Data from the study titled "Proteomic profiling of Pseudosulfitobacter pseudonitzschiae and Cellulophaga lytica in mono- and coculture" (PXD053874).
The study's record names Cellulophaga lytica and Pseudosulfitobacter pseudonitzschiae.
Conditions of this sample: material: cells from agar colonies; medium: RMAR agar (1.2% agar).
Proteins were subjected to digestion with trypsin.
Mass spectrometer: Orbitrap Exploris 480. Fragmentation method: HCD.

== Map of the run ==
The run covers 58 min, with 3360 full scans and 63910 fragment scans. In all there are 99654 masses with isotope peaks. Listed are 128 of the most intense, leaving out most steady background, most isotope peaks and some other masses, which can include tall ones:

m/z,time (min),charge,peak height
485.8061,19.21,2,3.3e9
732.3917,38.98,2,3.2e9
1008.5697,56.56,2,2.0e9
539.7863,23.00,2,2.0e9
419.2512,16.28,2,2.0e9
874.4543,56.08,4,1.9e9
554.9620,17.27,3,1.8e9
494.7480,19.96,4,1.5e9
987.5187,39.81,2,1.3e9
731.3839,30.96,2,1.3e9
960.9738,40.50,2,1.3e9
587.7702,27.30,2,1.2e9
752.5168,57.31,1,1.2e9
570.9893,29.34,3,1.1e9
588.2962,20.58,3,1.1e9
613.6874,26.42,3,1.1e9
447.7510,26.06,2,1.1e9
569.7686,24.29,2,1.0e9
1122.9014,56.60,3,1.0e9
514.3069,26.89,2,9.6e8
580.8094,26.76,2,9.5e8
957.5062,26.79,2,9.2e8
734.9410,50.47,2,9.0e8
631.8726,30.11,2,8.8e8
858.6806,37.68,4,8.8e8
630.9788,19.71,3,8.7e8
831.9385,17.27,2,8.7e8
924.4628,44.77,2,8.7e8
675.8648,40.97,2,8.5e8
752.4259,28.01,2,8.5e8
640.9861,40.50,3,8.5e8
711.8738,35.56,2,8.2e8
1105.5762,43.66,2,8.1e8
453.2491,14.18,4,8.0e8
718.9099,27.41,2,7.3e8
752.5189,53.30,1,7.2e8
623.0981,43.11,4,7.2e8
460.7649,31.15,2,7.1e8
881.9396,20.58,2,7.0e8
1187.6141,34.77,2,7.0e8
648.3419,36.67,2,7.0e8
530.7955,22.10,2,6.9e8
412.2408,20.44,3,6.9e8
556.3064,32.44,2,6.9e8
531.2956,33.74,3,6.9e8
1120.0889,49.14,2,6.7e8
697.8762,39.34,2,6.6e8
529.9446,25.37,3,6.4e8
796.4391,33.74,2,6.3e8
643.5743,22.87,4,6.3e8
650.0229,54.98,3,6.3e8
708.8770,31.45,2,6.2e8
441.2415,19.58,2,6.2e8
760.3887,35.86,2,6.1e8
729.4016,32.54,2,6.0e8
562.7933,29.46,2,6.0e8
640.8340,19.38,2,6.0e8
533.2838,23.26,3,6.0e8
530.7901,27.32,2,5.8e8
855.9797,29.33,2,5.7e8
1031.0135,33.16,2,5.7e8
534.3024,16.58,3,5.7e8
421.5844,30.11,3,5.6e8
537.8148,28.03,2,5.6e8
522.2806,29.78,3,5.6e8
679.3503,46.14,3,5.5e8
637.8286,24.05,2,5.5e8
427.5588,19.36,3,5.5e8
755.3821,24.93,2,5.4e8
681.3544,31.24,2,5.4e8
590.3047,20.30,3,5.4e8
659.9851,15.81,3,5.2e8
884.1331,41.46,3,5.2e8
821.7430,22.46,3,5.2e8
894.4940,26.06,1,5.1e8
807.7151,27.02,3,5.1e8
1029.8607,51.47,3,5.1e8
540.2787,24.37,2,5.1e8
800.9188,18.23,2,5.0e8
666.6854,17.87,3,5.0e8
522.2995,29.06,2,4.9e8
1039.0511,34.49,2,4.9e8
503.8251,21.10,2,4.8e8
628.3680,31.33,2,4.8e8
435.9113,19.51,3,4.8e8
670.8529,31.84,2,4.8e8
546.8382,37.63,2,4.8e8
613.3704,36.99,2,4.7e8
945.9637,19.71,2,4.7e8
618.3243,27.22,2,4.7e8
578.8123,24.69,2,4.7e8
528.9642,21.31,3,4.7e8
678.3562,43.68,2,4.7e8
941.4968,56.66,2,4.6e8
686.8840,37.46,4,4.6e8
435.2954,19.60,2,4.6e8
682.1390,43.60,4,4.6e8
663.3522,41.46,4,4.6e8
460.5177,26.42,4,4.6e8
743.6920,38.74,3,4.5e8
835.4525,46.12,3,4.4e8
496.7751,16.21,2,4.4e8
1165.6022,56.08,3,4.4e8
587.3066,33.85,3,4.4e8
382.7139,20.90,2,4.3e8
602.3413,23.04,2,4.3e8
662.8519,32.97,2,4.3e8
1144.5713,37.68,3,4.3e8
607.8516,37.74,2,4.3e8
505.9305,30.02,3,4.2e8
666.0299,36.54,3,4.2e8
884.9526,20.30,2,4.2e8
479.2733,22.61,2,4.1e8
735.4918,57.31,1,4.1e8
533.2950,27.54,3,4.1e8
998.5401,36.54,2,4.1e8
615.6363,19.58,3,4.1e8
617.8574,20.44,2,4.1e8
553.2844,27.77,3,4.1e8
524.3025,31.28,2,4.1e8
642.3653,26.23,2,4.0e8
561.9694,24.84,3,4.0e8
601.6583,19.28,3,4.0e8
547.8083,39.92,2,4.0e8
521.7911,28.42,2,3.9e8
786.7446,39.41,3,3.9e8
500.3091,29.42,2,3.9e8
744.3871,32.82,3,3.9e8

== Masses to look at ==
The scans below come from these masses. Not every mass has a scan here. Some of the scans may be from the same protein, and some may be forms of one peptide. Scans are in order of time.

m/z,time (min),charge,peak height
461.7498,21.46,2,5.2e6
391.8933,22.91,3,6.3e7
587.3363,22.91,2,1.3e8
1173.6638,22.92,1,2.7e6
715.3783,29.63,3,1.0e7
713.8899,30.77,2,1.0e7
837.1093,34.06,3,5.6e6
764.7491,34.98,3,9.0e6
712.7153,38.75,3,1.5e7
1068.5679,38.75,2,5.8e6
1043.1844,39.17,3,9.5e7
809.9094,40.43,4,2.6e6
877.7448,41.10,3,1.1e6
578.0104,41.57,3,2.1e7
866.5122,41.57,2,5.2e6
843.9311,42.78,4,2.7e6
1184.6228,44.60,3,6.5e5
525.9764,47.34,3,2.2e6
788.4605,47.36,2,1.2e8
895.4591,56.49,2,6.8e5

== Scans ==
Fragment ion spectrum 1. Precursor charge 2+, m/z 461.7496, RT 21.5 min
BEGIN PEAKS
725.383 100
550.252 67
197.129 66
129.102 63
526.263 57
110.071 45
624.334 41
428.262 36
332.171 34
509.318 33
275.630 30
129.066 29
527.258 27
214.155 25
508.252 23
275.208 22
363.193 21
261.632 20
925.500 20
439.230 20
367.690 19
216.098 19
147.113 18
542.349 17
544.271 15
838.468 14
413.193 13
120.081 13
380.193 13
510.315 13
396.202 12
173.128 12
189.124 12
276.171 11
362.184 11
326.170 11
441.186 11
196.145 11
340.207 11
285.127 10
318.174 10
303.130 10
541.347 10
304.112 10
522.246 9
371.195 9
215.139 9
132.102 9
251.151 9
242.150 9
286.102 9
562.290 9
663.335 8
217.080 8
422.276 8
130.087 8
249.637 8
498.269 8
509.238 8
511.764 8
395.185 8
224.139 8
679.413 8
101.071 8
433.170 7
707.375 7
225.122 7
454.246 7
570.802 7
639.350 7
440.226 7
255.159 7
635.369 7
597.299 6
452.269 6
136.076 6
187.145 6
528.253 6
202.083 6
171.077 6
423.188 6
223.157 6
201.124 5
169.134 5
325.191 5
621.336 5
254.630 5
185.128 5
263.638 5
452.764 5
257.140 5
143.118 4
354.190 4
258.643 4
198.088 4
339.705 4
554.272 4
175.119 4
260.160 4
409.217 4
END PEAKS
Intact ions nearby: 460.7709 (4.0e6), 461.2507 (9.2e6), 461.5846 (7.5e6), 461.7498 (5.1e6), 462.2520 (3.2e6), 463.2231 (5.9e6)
Identified fragments: no assignments
Call: none found

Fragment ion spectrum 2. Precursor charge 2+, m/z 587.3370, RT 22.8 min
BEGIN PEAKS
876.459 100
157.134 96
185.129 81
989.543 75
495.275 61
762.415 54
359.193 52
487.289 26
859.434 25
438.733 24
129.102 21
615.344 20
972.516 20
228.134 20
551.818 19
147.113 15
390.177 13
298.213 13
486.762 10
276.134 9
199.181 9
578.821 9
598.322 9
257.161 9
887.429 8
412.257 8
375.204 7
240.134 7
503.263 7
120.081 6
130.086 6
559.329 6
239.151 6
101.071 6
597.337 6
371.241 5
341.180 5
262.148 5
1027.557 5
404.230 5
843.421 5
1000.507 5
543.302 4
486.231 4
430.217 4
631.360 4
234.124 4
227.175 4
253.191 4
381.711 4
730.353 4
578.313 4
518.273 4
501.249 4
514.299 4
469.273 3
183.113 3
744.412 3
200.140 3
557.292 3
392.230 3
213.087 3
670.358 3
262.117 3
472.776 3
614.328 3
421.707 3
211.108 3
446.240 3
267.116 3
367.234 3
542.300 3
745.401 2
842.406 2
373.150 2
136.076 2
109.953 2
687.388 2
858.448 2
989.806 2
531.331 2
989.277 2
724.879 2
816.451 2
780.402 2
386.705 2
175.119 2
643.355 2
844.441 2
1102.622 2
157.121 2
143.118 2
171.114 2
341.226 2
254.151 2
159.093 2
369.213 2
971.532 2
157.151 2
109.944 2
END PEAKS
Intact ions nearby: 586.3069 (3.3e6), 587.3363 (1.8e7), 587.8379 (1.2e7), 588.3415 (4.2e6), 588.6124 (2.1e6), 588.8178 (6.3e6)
Identified fragments:
147.113  y_1 +K
359.193  y_3 +PD
487.289  y_4 +K
615.344  y_5 +Q
762.415  y_6 +F
381.711  y_6^2
876.459  y_7 +N
438.733  y_7^2
989.543  y_8 +L
495.275  y_8^2
1102.622  y_9 +L
551.818  y_9^2
185.129  b_2 +AL
298.213  b_3 +L
412.257  b_4 +N
559.329  b_5 +F
687.388  b_6 +Q
1027.557  b_9 +KPD
129.102  y_1-H2O
130.086  y_1-NH3
341.180  y_3-H2O
469.273  y_4-H2O
597.337  y_5-H2O
598.322  y_5-NH3
858.448  y_7-H2O
859.434  y_7-NH3
430.217  y_7-NH3^2
971.532  y_8-H2O
972.516  y_8-NH3
486.762  y_8-NH3^2
543.302  y_9-NH3^2
542.300  b_5-NH3
670.358  b_6-NH3
157.134  a_2
531.331  a_5
578.821  precursor-NH3^2
199.181  int. LL-CO
200.140  int. LN-CO
213.087  int. PD
227.175  int. LL
228.134  int. LN
234.124  int. NF-CO
257.161  int. QK
262.117  int. NF
276.134  int. FQ
375.204  int. LNF
390.177  int. NFQ
404.230  int. FQK
503.263  int. LNFQ
518.273  int. NFQK
101.071  Imm-Q
120.081  Imm-F
Call: ALLNFQKPDK, probability 0.99

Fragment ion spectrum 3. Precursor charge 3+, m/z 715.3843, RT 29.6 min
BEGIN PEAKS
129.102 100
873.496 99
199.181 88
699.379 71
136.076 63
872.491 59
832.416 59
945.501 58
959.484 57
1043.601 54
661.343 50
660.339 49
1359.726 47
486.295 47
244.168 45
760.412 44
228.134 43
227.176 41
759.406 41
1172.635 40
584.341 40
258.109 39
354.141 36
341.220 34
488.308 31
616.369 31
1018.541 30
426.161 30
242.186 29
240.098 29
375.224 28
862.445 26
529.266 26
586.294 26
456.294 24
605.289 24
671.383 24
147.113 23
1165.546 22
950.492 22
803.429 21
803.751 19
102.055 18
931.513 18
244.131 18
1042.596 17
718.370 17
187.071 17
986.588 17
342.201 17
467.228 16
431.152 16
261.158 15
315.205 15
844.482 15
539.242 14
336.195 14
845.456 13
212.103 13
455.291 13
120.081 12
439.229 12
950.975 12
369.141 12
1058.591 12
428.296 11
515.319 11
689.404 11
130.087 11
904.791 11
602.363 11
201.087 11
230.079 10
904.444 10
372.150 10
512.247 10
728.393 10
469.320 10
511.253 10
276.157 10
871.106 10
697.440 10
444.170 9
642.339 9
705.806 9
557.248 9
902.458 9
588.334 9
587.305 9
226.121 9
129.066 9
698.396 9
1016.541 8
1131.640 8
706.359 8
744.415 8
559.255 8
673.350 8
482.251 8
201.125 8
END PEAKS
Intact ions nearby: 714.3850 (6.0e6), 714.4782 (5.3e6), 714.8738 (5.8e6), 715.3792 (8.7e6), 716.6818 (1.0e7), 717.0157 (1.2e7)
Identified fragments:
147.113  y_1 +K
244.168  y_2 +P
315.205  y_3 +A
515.319  y_5 +SL
616.369  y_6 +T
844.482  y_8 +EV
931.513  y_9 +S
1018.541  y_10 +S
1131.640  y_11 +L
1359.726  y_13 +PM
744.415  y_14^2 +K
902.458  y_17^2 +DNS
959.484  y_18^2 +N
227.176  b_2 +LL
341.220  b_3 +N
950.975  b_18^2
129.102  y_1-H2O
130.087  y_1-NH3
698.396  y_7-NH3
950.492  y_18-H2O^2
706.359  b_13-H2O^2
199.181  a_2
431.152  int. NDNS
102.055  Imm-E
Call: LLNDNSKPMLSSEVTSLAPK, probability 0.99

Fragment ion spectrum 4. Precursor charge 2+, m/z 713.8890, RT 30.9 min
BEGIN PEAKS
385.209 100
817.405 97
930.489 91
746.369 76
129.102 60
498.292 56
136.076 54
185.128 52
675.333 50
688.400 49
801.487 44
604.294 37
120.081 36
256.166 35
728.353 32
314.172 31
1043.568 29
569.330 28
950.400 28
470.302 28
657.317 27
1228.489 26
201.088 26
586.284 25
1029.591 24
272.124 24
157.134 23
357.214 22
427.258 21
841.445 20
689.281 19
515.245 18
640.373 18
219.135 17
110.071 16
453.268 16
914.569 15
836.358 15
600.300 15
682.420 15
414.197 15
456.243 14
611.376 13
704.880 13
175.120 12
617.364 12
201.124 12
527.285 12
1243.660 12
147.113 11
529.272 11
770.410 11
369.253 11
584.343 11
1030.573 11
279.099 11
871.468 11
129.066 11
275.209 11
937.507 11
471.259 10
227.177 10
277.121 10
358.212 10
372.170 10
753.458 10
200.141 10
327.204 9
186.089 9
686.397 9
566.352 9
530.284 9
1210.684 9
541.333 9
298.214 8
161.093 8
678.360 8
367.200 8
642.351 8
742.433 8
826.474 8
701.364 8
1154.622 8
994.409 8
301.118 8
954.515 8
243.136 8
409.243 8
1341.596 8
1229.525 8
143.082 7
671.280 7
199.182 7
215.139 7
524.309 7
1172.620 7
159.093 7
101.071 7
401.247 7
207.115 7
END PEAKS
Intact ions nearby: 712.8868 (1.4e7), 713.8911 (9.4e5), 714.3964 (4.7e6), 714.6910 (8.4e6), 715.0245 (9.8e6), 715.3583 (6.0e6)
Identified fragments: no assignments
Call: none found

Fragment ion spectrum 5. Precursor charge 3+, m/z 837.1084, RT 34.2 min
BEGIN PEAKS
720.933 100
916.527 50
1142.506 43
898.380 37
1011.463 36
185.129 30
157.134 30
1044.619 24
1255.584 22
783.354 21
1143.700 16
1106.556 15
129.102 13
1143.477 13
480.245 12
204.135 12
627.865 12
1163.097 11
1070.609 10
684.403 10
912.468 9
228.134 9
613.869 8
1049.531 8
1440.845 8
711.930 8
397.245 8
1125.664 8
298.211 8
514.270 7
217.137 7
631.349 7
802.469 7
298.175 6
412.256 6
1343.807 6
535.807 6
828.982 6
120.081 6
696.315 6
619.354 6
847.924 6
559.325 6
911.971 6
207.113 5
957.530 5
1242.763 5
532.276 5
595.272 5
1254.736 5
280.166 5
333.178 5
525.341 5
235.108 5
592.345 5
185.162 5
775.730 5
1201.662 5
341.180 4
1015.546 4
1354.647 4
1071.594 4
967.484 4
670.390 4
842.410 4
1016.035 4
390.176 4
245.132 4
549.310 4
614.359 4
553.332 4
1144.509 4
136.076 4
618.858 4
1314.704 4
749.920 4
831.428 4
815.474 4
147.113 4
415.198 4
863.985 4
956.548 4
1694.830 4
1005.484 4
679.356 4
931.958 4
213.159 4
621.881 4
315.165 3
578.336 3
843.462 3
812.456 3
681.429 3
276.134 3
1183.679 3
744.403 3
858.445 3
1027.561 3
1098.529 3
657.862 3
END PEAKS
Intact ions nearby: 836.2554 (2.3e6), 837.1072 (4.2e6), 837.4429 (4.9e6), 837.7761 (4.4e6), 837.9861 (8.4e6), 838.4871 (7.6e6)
Relative to scan 2, the neutral mass is about 1335.64 Da heavier. The peaks in common include scan 2's b_2, b_3, b_4, b_5, b_9 and y_1. Moved by the same mass, divided by the ion's charge: scan 2's y_3 to 1694.830 (y_15 here), y_6^2 to 1049.531 (y_18^2 here), y_7^2 to 1106.556 (y_19^2 here), y_8^2 to 1163.097 (y_20^2 here).
Identified fragments:
147.113  y_1 +K
204.135  y_2 +G
333.178  y_3 +E
480.245  y_4 +F
595.272  y_5 +D
696.315  y_6 +T
783.354  y_7 +S
898.380  y_8 +D
1011.463  y_9 +I
1142.506  y_10 +M
1255.584  y_11 +I
1354.647  y_12 +V
1694.830  y_15 +PDK
847.924  y_15^2
911.971  y_16^2 +K
1049.531  y_18^2 +FQ
1106.556  y_19^2 +N
1163.097  y_20^2 +L
775.730  y_20^3
185.129  b_2 +AL
298.211  b_3 +L
412.256  b_4 +N
559.325  b_5 +F
815.474  b_7 +QK
1027.561  b_9 +PD
578.336  b_10^2 +K
1254.736  b_11 +V
627.865  b_11^2
684.403  b_12^2 +I
749.920  b_13^2 +M
863.985  b_15^2 +ID
1015.546  b_18^2 +STD
129.102  y_1-H2O
315.165  y_3-H2O
967.484  y_17-NH3^2
618.858  b_11-H2O^2
619.354  b_11-NH3^2
157.134  a_2
831.428  precursor-NH3^3
213.159  int. VI
217.137  int. IM-CO
228.134  int. LN
245.132  int. IM
276.134  int. FQ
341.180  int. KPD
390.176  int. NFQ
553.332  int. PDKVI
120.081  Imm-F
912.468  y_16^2 iso1
Call: ALLNFQKPDKVIMIDSTDFEGK, probability 0.99
Likely also present: AYPTVVKPVFEVIGR (2+), giving b_2 235.108, b_5 532.276, b_6 631.349, y_8 916.527, y_9 1044.619, y_11 1242.763, y_12 1343.807

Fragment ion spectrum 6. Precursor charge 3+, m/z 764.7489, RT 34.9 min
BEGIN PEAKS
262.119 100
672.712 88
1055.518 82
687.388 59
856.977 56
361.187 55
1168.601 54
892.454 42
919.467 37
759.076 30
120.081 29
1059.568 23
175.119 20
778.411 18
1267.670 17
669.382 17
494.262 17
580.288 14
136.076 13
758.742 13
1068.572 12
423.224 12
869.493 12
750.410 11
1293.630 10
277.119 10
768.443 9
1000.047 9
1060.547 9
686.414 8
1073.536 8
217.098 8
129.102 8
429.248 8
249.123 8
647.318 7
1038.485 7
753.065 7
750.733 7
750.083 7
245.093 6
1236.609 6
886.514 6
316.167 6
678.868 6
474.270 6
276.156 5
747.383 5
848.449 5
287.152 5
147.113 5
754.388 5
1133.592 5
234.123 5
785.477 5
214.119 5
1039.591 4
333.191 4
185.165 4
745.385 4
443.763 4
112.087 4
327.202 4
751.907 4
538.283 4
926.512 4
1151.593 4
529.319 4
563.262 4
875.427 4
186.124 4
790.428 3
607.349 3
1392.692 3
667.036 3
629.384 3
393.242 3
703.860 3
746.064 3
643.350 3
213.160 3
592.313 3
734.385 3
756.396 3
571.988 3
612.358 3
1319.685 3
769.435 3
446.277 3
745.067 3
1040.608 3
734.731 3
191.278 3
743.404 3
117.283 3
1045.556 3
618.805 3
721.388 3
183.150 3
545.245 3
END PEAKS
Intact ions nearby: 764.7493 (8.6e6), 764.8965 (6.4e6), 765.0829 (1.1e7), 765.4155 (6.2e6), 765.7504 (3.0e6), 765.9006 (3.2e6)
Identified fragments:
175.119  y_1 +R
629.384  y_5
686.414  y_6 +G
785.477  y_7 +V
393.242  y_7^2
886.514  y_8 +T
443.763  y_8^2
687.388  y_13^2
751.907  y_14^2 +E
856.977  y_16^2 +PL
672.712  y_18^3 +FR
277.119  b_2 +FE
580.288  b_4 +FR
790.428  b_6 +PL
919.467  b_7 +E
1073.536  b_9 +PG
1236.609  b_10 +Y
618.805  b_10^2
1293.630  b_11 +G
647.318  b_11^2
703.860  b_12^2 +L
754.388  b_13^2 +T
1059.568  b_19^2
612.358  y_5-NH3
669.382  y_6-NH3
768.443  y_7-NH3
869.493  y_8-NH3
1039.591  y_10-NH3
678.868  y_13-NH3^2
743.404  y_14-NH3^2
926.512  y_17-NH3^2
1000.047  y_18-NH3^2
563.262  b_4-NH3
745.385  b_13-H2O^2
249.123  a_2
758.742  precursor-H2O^3
759.076  precursor-NH3^3
112.087  Imm-R-NH3
120.081  Imm-F
136.076  Imm-Y
Call: FEFRPLEPGYGLTVGNALRR, probability 0.99
Likely also present: FNVLYNGNIAFEK (2+), giving y_1 147.113, b_2 262.119, y_2 276.156, b_3 361.187, y_3 423.224, b_4 474.270, y_4 494.262, y_5 607.349, y_6 721.388, y_7 778.411, y_8 892.454, y_9 1055.518, y_10 1168.601, y_11 1267.670

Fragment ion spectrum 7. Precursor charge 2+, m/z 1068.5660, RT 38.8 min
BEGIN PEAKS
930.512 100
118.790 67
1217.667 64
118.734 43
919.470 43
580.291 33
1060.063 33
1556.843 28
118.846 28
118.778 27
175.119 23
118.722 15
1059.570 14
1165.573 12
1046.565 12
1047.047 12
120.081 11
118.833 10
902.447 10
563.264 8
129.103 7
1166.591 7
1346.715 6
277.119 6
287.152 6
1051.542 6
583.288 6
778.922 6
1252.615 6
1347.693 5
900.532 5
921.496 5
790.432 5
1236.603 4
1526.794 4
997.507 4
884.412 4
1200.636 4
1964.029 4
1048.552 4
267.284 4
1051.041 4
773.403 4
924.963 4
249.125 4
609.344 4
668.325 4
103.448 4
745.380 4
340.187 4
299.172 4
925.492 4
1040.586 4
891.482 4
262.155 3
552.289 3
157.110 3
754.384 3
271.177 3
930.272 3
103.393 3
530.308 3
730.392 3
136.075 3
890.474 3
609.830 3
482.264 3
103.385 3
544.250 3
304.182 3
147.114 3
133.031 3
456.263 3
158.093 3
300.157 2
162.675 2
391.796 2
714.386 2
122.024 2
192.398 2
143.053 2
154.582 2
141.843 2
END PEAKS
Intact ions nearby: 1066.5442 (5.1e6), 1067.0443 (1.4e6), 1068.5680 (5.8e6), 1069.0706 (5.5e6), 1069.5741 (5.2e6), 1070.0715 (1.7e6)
Against scan 6, the neutral mass is about 156.11 Da lighter. The peaks in common include that scan's b_2, b_4, b_6, b_7, b_10, b_13^2 and y_1. Shifted by that mass, divided by the ion's charge: that scan's y_6 to 530.308 (y_5 here), y_13^2 to 609.344 (y_12^2 here), y_16^2 to 778.922 (y_15^2 here).
Identified fragments:
175.119  y_1 +R
530.308  y_5
900.532  y_9
1217.667  y_12 +PGY
609.344  y_12^2
1346.715  y_13 +E
730.392  y_14^2 +L
1556.843  y_15 +P
778.922  y_15^2
930.512  y_17^2 +FR
277.119  b_2 +FE
580.291  b_4 +FR
790.432  b_6 +PL
919.470  b_7 +E
1236.603  b_10 +PGY
754.384  b_13^2 +GLT
924.963  b_17^2
157.110  y_1-H2O
158.093  y_1-NH3
271.177  y_2-NH3
456.263  y_4-NH3
1046.565  y_10-NH3
552.289  y_11-NH3^2
1200.636  y_12-NH3
921.496  y_17-H2O^2
563.264  b_4-NH3
773.403  b_6-NH3
902.447  b_7-NH3
745.380  b_13-H2O^2
249.125  a_2
1059.570  precursor-H2O^2
1060.063  precursor-NH3^2
299.172  int. NAL
340.187  int. PLE
120.081  Imm-F
136.075  Imm-Y
Call: FEFRPLEPGYGLTVGNALR, probability 0.99

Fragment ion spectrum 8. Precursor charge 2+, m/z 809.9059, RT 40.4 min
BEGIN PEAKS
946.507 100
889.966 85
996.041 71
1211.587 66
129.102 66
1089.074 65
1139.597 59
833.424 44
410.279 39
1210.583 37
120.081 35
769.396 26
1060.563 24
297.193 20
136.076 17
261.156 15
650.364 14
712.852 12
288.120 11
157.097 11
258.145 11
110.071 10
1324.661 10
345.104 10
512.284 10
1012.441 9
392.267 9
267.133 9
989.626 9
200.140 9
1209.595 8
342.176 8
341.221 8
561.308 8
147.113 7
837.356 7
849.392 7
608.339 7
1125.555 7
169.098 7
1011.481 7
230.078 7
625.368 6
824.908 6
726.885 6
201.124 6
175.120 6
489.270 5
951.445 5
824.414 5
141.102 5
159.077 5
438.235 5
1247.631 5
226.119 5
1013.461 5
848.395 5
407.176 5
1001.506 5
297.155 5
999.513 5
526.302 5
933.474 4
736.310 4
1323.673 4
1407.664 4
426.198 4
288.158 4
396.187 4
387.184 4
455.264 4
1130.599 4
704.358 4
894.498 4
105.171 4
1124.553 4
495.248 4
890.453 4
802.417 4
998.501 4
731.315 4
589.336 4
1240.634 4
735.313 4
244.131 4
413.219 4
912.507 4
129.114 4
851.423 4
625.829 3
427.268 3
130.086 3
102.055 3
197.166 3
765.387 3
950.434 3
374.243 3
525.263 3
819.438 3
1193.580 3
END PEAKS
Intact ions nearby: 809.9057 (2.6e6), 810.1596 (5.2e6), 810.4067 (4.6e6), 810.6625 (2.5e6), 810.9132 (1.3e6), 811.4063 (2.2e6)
Identified fragments: no assignments
Call: no peptide assigned

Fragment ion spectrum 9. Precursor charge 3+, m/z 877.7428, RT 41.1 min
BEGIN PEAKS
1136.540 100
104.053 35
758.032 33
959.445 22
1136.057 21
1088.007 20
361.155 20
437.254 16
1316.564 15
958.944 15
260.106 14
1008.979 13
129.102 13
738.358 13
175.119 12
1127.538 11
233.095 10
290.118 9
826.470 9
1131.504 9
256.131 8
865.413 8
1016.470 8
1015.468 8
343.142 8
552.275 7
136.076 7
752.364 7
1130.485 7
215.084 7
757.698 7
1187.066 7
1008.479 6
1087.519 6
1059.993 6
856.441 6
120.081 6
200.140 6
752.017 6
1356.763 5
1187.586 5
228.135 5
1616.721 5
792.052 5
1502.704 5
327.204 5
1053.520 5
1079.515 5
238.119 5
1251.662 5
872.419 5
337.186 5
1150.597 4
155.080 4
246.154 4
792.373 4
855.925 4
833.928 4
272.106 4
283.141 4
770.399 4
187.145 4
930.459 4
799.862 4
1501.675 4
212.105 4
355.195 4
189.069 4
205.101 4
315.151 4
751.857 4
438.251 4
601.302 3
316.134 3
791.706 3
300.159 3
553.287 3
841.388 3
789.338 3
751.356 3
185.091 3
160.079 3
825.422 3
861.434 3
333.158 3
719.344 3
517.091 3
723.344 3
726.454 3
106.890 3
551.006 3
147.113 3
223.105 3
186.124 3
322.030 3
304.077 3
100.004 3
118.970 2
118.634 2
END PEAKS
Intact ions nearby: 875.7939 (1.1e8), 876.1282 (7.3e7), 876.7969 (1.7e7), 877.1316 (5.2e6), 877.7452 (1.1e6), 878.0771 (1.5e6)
Identified fragments:
175.119  y_1 +R
437.254  y_3 +YV
552.275  y_4 +D
738.358  y_5 +W
1015.468  y_7 +NY
1130.485  y_8 +D
1316.564  y_9 +W
1501.675  y_11 +GK
958.944  y_15^2
1008.479  y_16^2 +V
1087.519  y_18^2 +GT
1136.057  y_19^2 +P
260.106  b_3 +AGM
361.155  b_4 +T
751.356  b_15^2
1127.538  y_19-NH3^2
343.142  b_4-H2O
799.862  b_16-H2O^2
333.158  a_4
238.119  int. TPG-H2O
256.131  int. TPG
272.106  int. GMT-H2O
290.118  int. GMT
104.053  Imm-M
136.076  Imm-Y
751.857  b_15^2 iso1
959.445  y_15^2 iso1
1008.979  y_16^2 iso1
1016.470  y_7 iso1
Call: AGMTPGTVGMLNGKWDNYWDYVR, probability 0.99

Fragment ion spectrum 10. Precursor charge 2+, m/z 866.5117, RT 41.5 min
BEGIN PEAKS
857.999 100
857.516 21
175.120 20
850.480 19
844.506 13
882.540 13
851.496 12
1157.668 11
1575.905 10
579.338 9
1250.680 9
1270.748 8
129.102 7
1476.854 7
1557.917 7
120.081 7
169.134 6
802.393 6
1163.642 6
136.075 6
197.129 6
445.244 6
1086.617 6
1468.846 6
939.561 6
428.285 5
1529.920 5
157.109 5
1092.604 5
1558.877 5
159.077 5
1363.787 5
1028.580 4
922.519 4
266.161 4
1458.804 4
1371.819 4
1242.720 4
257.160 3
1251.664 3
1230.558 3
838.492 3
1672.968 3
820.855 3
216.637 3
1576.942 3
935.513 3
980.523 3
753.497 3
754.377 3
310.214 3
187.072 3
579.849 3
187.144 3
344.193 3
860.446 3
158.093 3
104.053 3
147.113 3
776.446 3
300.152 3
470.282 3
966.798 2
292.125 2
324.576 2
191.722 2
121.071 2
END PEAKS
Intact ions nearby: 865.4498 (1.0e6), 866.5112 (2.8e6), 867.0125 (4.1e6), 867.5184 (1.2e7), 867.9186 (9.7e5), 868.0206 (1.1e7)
Identified fragments:
175.120  y_1 +R
850.480  y_8
1092.604  y_10 +LE
1163.642  y_11 +A
1250.680  y_12 +S
1476.854  y_14 +LL
1575.905  y_15 +V
753.497  b_7
882.540  b_8 +E
939.561  b_9 +G
470.282  b_9^2
1086.617  b_10 +F
1157.668  b_11 +A
579.338  b_11^2
1270.748  b_12 +I
1371.819  b_13 +T
1557.917  b_15 +SV
157.109  y_1-H2O
158.093  y_1-NH3
257.160  y_2-NH3
344.193  y_3-NH3
445.244  y_4-NH3
1558.877  y_15-NH3
922.519  b_9-NH3
857.516  precursor-H2O^2
857.999  precursor-NH3^2
159.077  int. SA
187.072  int. EG
120.081  Imm-F
Call: RVLLSALEGFAITSVR, probability 0.99

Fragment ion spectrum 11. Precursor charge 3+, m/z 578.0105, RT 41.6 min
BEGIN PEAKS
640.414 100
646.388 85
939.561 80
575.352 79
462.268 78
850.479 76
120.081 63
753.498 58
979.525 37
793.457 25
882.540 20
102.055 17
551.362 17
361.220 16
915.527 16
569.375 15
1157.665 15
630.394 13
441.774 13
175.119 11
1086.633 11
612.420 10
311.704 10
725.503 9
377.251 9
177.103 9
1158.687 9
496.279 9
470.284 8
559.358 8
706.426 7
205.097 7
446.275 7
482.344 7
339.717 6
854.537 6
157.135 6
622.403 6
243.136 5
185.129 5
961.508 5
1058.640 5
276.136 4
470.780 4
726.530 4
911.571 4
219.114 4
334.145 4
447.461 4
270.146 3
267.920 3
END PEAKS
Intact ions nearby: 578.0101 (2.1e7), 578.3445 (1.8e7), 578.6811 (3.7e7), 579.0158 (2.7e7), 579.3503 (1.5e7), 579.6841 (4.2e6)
The same neutral mass as scan 10, in a different charge state and at about the same time. Shared peaks include scan 10's b_7, b_8, b_9, b_9^2, b_10, b_11, y_1 and y_8.
Identified fragments:
175.119  y_1 +R
361.220  y_3 +SV
462.268  y_4 +T
575.352  y_5 +I
646.388  y_6 +A
793.457  y_7 +F
850.479  y_8 +G
979.525  y_9 +E
482.344  b_4
569.375  b_5 +S
640.414  b_6 +A
753.498  b_7 +L
377.251  b_7^2
882.540  b_8 +E
441.774  b_8^2
939.561  b_9 +G
470.284  b_9^2
1086.633  b_10 +F
1157.665  b_11 +A
961.508  y_9-H2O
120.081  b_2-NH3^2
551.362  b_5-H2O
622.403  b_6-H2O
311.704  b_6-H2O^2
612.420  a_6
725.503  a_7
911.571  a_9
1058.640  a_10
157.135  int. AL-CO
177.103  int. GF-CO
185.129  int. AL
205.097  int. GF
219.114  int. FA
243.136  int. LE
276.136  int. GFA
102.055  Imm-E
Call: RVLLSALEGFAITSVR, probability 0.99
Likely also present: HKLLDVIGDLALTGIR (3+), giving y_4 446.275, y_5 559.358, y_6 630.394, b_6 706.426, y_9 915.527

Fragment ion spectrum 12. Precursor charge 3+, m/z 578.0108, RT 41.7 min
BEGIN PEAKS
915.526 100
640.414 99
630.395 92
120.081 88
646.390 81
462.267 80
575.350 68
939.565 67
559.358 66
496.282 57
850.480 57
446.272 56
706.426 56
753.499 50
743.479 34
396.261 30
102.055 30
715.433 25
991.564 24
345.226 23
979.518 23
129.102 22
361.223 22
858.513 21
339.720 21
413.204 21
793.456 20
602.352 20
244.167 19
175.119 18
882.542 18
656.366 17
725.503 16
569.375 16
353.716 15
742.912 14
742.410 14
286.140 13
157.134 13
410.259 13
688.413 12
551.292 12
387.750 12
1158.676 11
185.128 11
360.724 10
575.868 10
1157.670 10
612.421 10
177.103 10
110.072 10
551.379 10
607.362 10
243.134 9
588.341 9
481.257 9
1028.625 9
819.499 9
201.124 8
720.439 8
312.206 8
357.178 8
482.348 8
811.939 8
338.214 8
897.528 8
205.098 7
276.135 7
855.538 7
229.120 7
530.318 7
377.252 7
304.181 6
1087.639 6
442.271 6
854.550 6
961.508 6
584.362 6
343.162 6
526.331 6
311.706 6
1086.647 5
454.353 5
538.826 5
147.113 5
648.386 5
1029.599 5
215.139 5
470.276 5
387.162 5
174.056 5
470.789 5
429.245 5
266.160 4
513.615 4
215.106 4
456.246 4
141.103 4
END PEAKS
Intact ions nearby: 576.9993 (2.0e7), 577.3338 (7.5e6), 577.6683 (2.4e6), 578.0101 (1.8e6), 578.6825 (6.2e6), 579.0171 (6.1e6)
Same precursor as scan 11 and at about the same time. The peaks in common include that scan's y_1, y_3, y_4, y_5, y_6, y_7, y_8 and y_9.
Identified fragments:
175.119  y_1 +R
361.223  y_3 +SV
462.267  y_4 +T
575.350  y_5 +I
646.390  y_6 +A
793.456  y_7 +F
850.480  y_8 +G
979.518  y_9 +E
482.348  b_4
569.375  b_5 +S
640.414  b_6 +A
753.499  b_7 +L
377.252  b_7^2
882.542  b_8 +E
939.565  b_9 +G
1157.670  b_11 +FA
961.508  y_9-H2O
481.257  y_9-H2O^2
120.081  b_2-NH3^2
311.706  b_6-H2O^2
454.353  a_4
612.421  a_6
725.503  a_7
854.550  a_8
276.135  int. GFA
102.055  Imm-E
1158.676  b_11 iso1
Call: RVLLSALEGFAITSVR, probability 0.99
Likely also present: HKLLDVIGDLALTGIR (3+), giving b_2 266.160, y_3 345.226, y_4 446.272, y_5 559.358, y_6 630.395, b_6 706.426, y_7 743.479, y_9 915.526, b_9 991.564

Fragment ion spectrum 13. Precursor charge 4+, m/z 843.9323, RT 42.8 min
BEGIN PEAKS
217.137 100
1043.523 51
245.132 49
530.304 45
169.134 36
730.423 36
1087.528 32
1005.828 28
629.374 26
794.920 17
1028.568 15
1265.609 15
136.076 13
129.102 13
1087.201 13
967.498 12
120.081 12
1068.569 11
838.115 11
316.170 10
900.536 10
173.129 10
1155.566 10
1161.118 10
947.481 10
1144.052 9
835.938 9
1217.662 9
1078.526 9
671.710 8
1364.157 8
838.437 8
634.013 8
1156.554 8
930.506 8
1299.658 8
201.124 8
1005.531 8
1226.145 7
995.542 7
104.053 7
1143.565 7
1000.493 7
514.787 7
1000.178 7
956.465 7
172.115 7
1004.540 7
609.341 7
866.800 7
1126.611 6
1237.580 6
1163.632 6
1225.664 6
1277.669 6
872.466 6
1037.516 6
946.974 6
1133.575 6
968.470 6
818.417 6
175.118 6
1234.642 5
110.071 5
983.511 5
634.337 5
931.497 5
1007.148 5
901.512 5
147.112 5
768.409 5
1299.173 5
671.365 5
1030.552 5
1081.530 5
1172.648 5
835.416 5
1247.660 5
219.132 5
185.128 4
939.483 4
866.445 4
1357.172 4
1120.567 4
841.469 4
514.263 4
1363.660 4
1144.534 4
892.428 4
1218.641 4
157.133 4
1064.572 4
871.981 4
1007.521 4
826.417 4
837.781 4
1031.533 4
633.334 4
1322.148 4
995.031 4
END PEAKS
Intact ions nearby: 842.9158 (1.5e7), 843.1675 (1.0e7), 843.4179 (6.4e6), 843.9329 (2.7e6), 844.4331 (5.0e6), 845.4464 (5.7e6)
Against scan 7, the neutral mass is about 1236.58 Da heavier. Recurring here: scan 7's y_1, y_5, y_9, y_12, y_12^2 and y_17^2.
Identified fragments:
175.118  y_1 +R
530.304  y_5
629.374  y_6 +V
730.423  y_7 +T
900.536  y_9 +GL
1217.662  y_12 +PGY
609.341  y_12^2
930.506  y_17^2
995.031  y_18^2 +E
1068.569  y_19^2 +F
1161.118  y_21^2 +GK
1225.664  y_22^2 +E
1299.173  y_23^2 +F
866.445  y_23^3
967.498  y_26^3 +STD
1005.828  y_27^3 +D
1043.523  y_28^3 +I
1087.201  y_29^3 +M
245.132  b_2 +IM
1237.580  b_11
1078.526  b_18^2
1155.566  b_20^2 +PG
1265.609  b_22^2 +YG
1322.148  b_23^2 +L
1363.660  b_24-H2O^2
1364.157  b_24-NH3^2
217.137  a_2
157.133  int. AL-CO
173.129  int. TV-CO
185.128  int. AL
201.124  int. TV
104.053  Imm-M
120.081  Imm-F
136.076  Imm-Y
1087.528  y_29^3 iso1
Call: IMIDSTDFEGKFEFRPLEPGYGLTVGNALR, probability 0.99

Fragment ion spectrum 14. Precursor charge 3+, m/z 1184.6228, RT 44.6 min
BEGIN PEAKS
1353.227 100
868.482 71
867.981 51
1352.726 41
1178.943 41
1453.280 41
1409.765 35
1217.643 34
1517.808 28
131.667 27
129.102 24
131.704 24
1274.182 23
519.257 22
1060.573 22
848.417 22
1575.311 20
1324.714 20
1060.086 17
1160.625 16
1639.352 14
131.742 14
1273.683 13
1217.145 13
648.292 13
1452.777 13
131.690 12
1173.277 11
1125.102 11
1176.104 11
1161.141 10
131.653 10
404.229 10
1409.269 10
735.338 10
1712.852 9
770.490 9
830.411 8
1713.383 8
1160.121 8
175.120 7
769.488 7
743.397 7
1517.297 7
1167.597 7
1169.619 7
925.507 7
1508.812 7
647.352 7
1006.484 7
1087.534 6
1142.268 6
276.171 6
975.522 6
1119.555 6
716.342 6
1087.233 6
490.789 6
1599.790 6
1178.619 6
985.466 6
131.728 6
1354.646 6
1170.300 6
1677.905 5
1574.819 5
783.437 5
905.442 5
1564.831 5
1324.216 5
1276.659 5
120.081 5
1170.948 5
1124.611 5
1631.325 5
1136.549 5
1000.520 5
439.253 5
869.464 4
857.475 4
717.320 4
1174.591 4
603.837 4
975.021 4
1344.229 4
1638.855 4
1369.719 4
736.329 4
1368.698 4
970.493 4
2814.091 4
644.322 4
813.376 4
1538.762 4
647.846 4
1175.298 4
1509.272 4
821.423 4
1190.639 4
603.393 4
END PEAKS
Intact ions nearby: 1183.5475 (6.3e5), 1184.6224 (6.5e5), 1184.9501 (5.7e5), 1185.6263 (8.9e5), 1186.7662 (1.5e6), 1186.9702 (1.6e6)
Identified fragments:
175.120  y_1 +R
490.789  y_7^2
603.837  y_9^2 +PE
647.352  y_10^2 +S
1564.831  y_13 +TGI
1677.905  y_14 +L
867.981  y_15^2 +G
925.507  y_16^2 +D
975.021  y_17^2 +V
1060.086  y_19^2 +GL
1124.611  y_20^2 +E
1160.121  y_21^2 +A
1217.145  y_22^2 +N
1273.683  y_23^2 +L
1324.216  y_24^2 +T
1352.726  y_25^2 +G
1409.269  y_26^2 +I
1452.777  y_27^2 +S
1517.297  y_28^2 +E
1574.819  y_29^2 +D
1638.855  y_30^2 +Q
276.171  b_2 +KF
404.229  b_3 +Q
519.257  b_4 +D
648.292  b_5 +E
735.338  b_6 +S
848.417  b_7 +I
905.442  b_8 +G
1006.484  b_9 +T
1119.555  b_10 +L
1276.659  y_10-NH3
1344.229  y_25-NH3^2
1508.812  y_28-NH3^2
717.320  b_6-H2O
830.411  b_7-H2O
644.322  b_12-NH3^2
1178.619  precursor-H2O^3
1178.943  precursor-NH3^3
120.081  Imm-F
868.482  y_15^2 iso1
975.522  y_17^2 iso1
1160.625  y_21^2 iso1
1217.643  y_22^2 iso1
1274.182  y_23^2 iso1
1353.227  y_25^2 iso1
1453.280  y_27^2 iso1
1639.352  y_30^2 iso1
Call: KFQDESIGTLNAEGLVDGLTGISPERPYILYR, probability 0.99

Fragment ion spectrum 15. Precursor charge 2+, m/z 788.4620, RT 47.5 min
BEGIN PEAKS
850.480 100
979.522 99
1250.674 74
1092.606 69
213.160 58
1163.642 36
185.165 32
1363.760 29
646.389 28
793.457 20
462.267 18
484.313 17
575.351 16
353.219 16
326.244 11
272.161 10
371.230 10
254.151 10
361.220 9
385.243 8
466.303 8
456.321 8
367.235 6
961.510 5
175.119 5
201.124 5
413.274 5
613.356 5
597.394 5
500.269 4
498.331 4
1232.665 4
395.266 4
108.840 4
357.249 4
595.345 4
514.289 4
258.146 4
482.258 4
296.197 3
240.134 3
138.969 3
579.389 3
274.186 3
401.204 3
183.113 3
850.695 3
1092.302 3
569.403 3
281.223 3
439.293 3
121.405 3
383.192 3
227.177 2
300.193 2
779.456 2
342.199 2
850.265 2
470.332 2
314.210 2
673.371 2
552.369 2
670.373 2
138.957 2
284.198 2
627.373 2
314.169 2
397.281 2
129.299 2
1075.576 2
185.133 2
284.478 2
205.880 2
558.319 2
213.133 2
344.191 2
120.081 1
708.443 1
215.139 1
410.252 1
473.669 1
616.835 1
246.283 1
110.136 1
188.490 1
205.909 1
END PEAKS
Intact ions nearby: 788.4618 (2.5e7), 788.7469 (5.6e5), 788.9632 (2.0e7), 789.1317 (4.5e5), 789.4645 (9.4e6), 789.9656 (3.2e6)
Relative to scan 10, this peptide measures about 156.10 Da lighter. The peaks in common include scan 10's y_1, y_8, y_10, y_11 and y_12. Shifted by that mass: scan 10's b_7 to 597.394 (b_6 here).
Identified fragments:
175.119  y_1 +R
274.186  y_2 +V
361.220  y_3 +S
462.267  y_4 +T
575.351  y_5 +I
646.389  y_6 +A
793.457  y_7 +F
850.480  y_8 +G
979.522  y_9 +E
1092.606  y_10 +L
1163.642  y_11 +A
1250.674  y_12 +S
1363.760  y_13 +L
213.160  b_2 +VL
326.244  b_3 +L
413.274  b_4 +S
484.313  b_5 +A
597.394  b_6 +L
344.191  y_3-NH3
558.319  y_5-NH3
961.510  y_9-H2O
1075.576  y_10-NH3
1232.665  y_12-H2O
616.835  y_12-H2O^2
673.371  y_13-H2O^2
395.266  b_4-H2O
466.303  b_5-H2O
579.389  b_6-H2O
185.165  a_2
456.321  a_5
569.403  a_6
779.456  precursor-H2O^2
183.113  int. LS-H2O
201.124  int. LS
215.139  int. IT
227.177  int. LL
254.151  int. LSA-H2O
272.161  int. LSA
296.197  int. LLS-H2O
314.169  int. ALE
314.210  int. LLS
385.243  int. LLSA
401.204  int. SALE
120.081  Imm-F
Call: VLLSALEGFAITSVR, probability 0.99

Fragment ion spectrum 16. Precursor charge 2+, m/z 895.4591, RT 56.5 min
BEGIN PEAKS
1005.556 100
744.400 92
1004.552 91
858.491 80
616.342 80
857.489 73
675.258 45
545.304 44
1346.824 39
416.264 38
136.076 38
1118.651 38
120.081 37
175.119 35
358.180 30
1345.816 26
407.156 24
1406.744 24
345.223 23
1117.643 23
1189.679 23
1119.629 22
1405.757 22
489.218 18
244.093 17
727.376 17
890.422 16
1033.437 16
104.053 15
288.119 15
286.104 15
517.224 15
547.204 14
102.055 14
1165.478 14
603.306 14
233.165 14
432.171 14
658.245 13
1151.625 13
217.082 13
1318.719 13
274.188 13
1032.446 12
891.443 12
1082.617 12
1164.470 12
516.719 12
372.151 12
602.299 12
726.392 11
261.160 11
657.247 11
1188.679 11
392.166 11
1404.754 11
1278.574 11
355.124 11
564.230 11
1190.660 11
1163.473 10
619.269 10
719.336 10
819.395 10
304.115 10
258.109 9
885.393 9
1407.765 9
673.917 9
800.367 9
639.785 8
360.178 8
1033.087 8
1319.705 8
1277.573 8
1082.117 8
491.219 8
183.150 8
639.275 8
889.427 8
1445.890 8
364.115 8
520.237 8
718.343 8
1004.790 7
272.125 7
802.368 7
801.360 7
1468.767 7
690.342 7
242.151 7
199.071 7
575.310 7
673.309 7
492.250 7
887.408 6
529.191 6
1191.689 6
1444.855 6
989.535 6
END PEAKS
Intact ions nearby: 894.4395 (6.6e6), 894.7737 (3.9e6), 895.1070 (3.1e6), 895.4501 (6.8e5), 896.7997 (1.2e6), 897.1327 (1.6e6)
Identified fragments: no assignments
Call: unidentified

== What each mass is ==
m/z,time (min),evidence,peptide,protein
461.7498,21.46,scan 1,unknown,-
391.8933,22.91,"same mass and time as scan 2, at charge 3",ALLNFQKPDK,rpoA
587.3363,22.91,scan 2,ALLNFQKPDK,rpoA
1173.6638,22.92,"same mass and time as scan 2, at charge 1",ALLNFQKPDK,rpoA
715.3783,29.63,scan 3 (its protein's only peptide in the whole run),LLNDNSKPMLSSEVTSLAPK,Na+/H+ antiporter NhaC (F0RBS8) (rests on one peptide)
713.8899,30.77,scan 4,unknown,-
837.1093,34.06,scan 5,ALLNFQKPDKVIMIDSTDFEGK,rpoA
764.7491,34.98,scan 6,FEFRPLEPGYGLTVGNALRR,rpoA
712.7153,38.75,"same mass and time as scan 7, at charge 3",FEFRPLEPGYGLTVGNALR,rpoA
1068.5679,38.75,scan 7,FEFRPLEPGYGLTVGNALR,rpoA
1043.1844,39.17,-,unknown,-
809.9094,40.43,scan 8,unknown,-
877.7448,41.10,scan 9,AGMTPGTVGMLNGKWDNYWDYVR,RagB/SusD domain-containing protein (F0RBY2)
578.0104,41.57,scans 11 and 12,RVLLSALEGFAITSVR,rpoA
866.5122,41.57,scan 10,RVLLSALEGFAITSVR,rpoA
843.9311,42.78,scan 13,IMIDSTDFEGKFEFRPLEPGYGLTVGNALR,rpoA
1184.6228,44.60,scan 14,KFQDESIGTLNAEGLVDGLTGISPERPYILYR,RagB/SusD domain-containing protein (F0RBY2)
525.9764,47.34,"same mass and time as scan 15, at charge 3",VLLSALEGFAITSVR,rpoA
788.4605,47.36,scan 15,VLLSALEGFAITSVR,rpoA
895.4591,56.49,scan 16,unknown,-

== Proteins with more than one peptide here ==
- Scans 2, 5, 6, 7, 10, 11, 12, 13 and 15: 7 peptides of DNA-directed RNA polymerase subunit alpha (rpoA, F0RF18). These scans cover residues 2-58 of its 330 residues.
- Scans 9 and 14: 2 peptides of RagB/SusD domain-containing protein (Celly_1793, F0RBY2). These scans cover residues 94-116 and 417-448 of its 578 residues.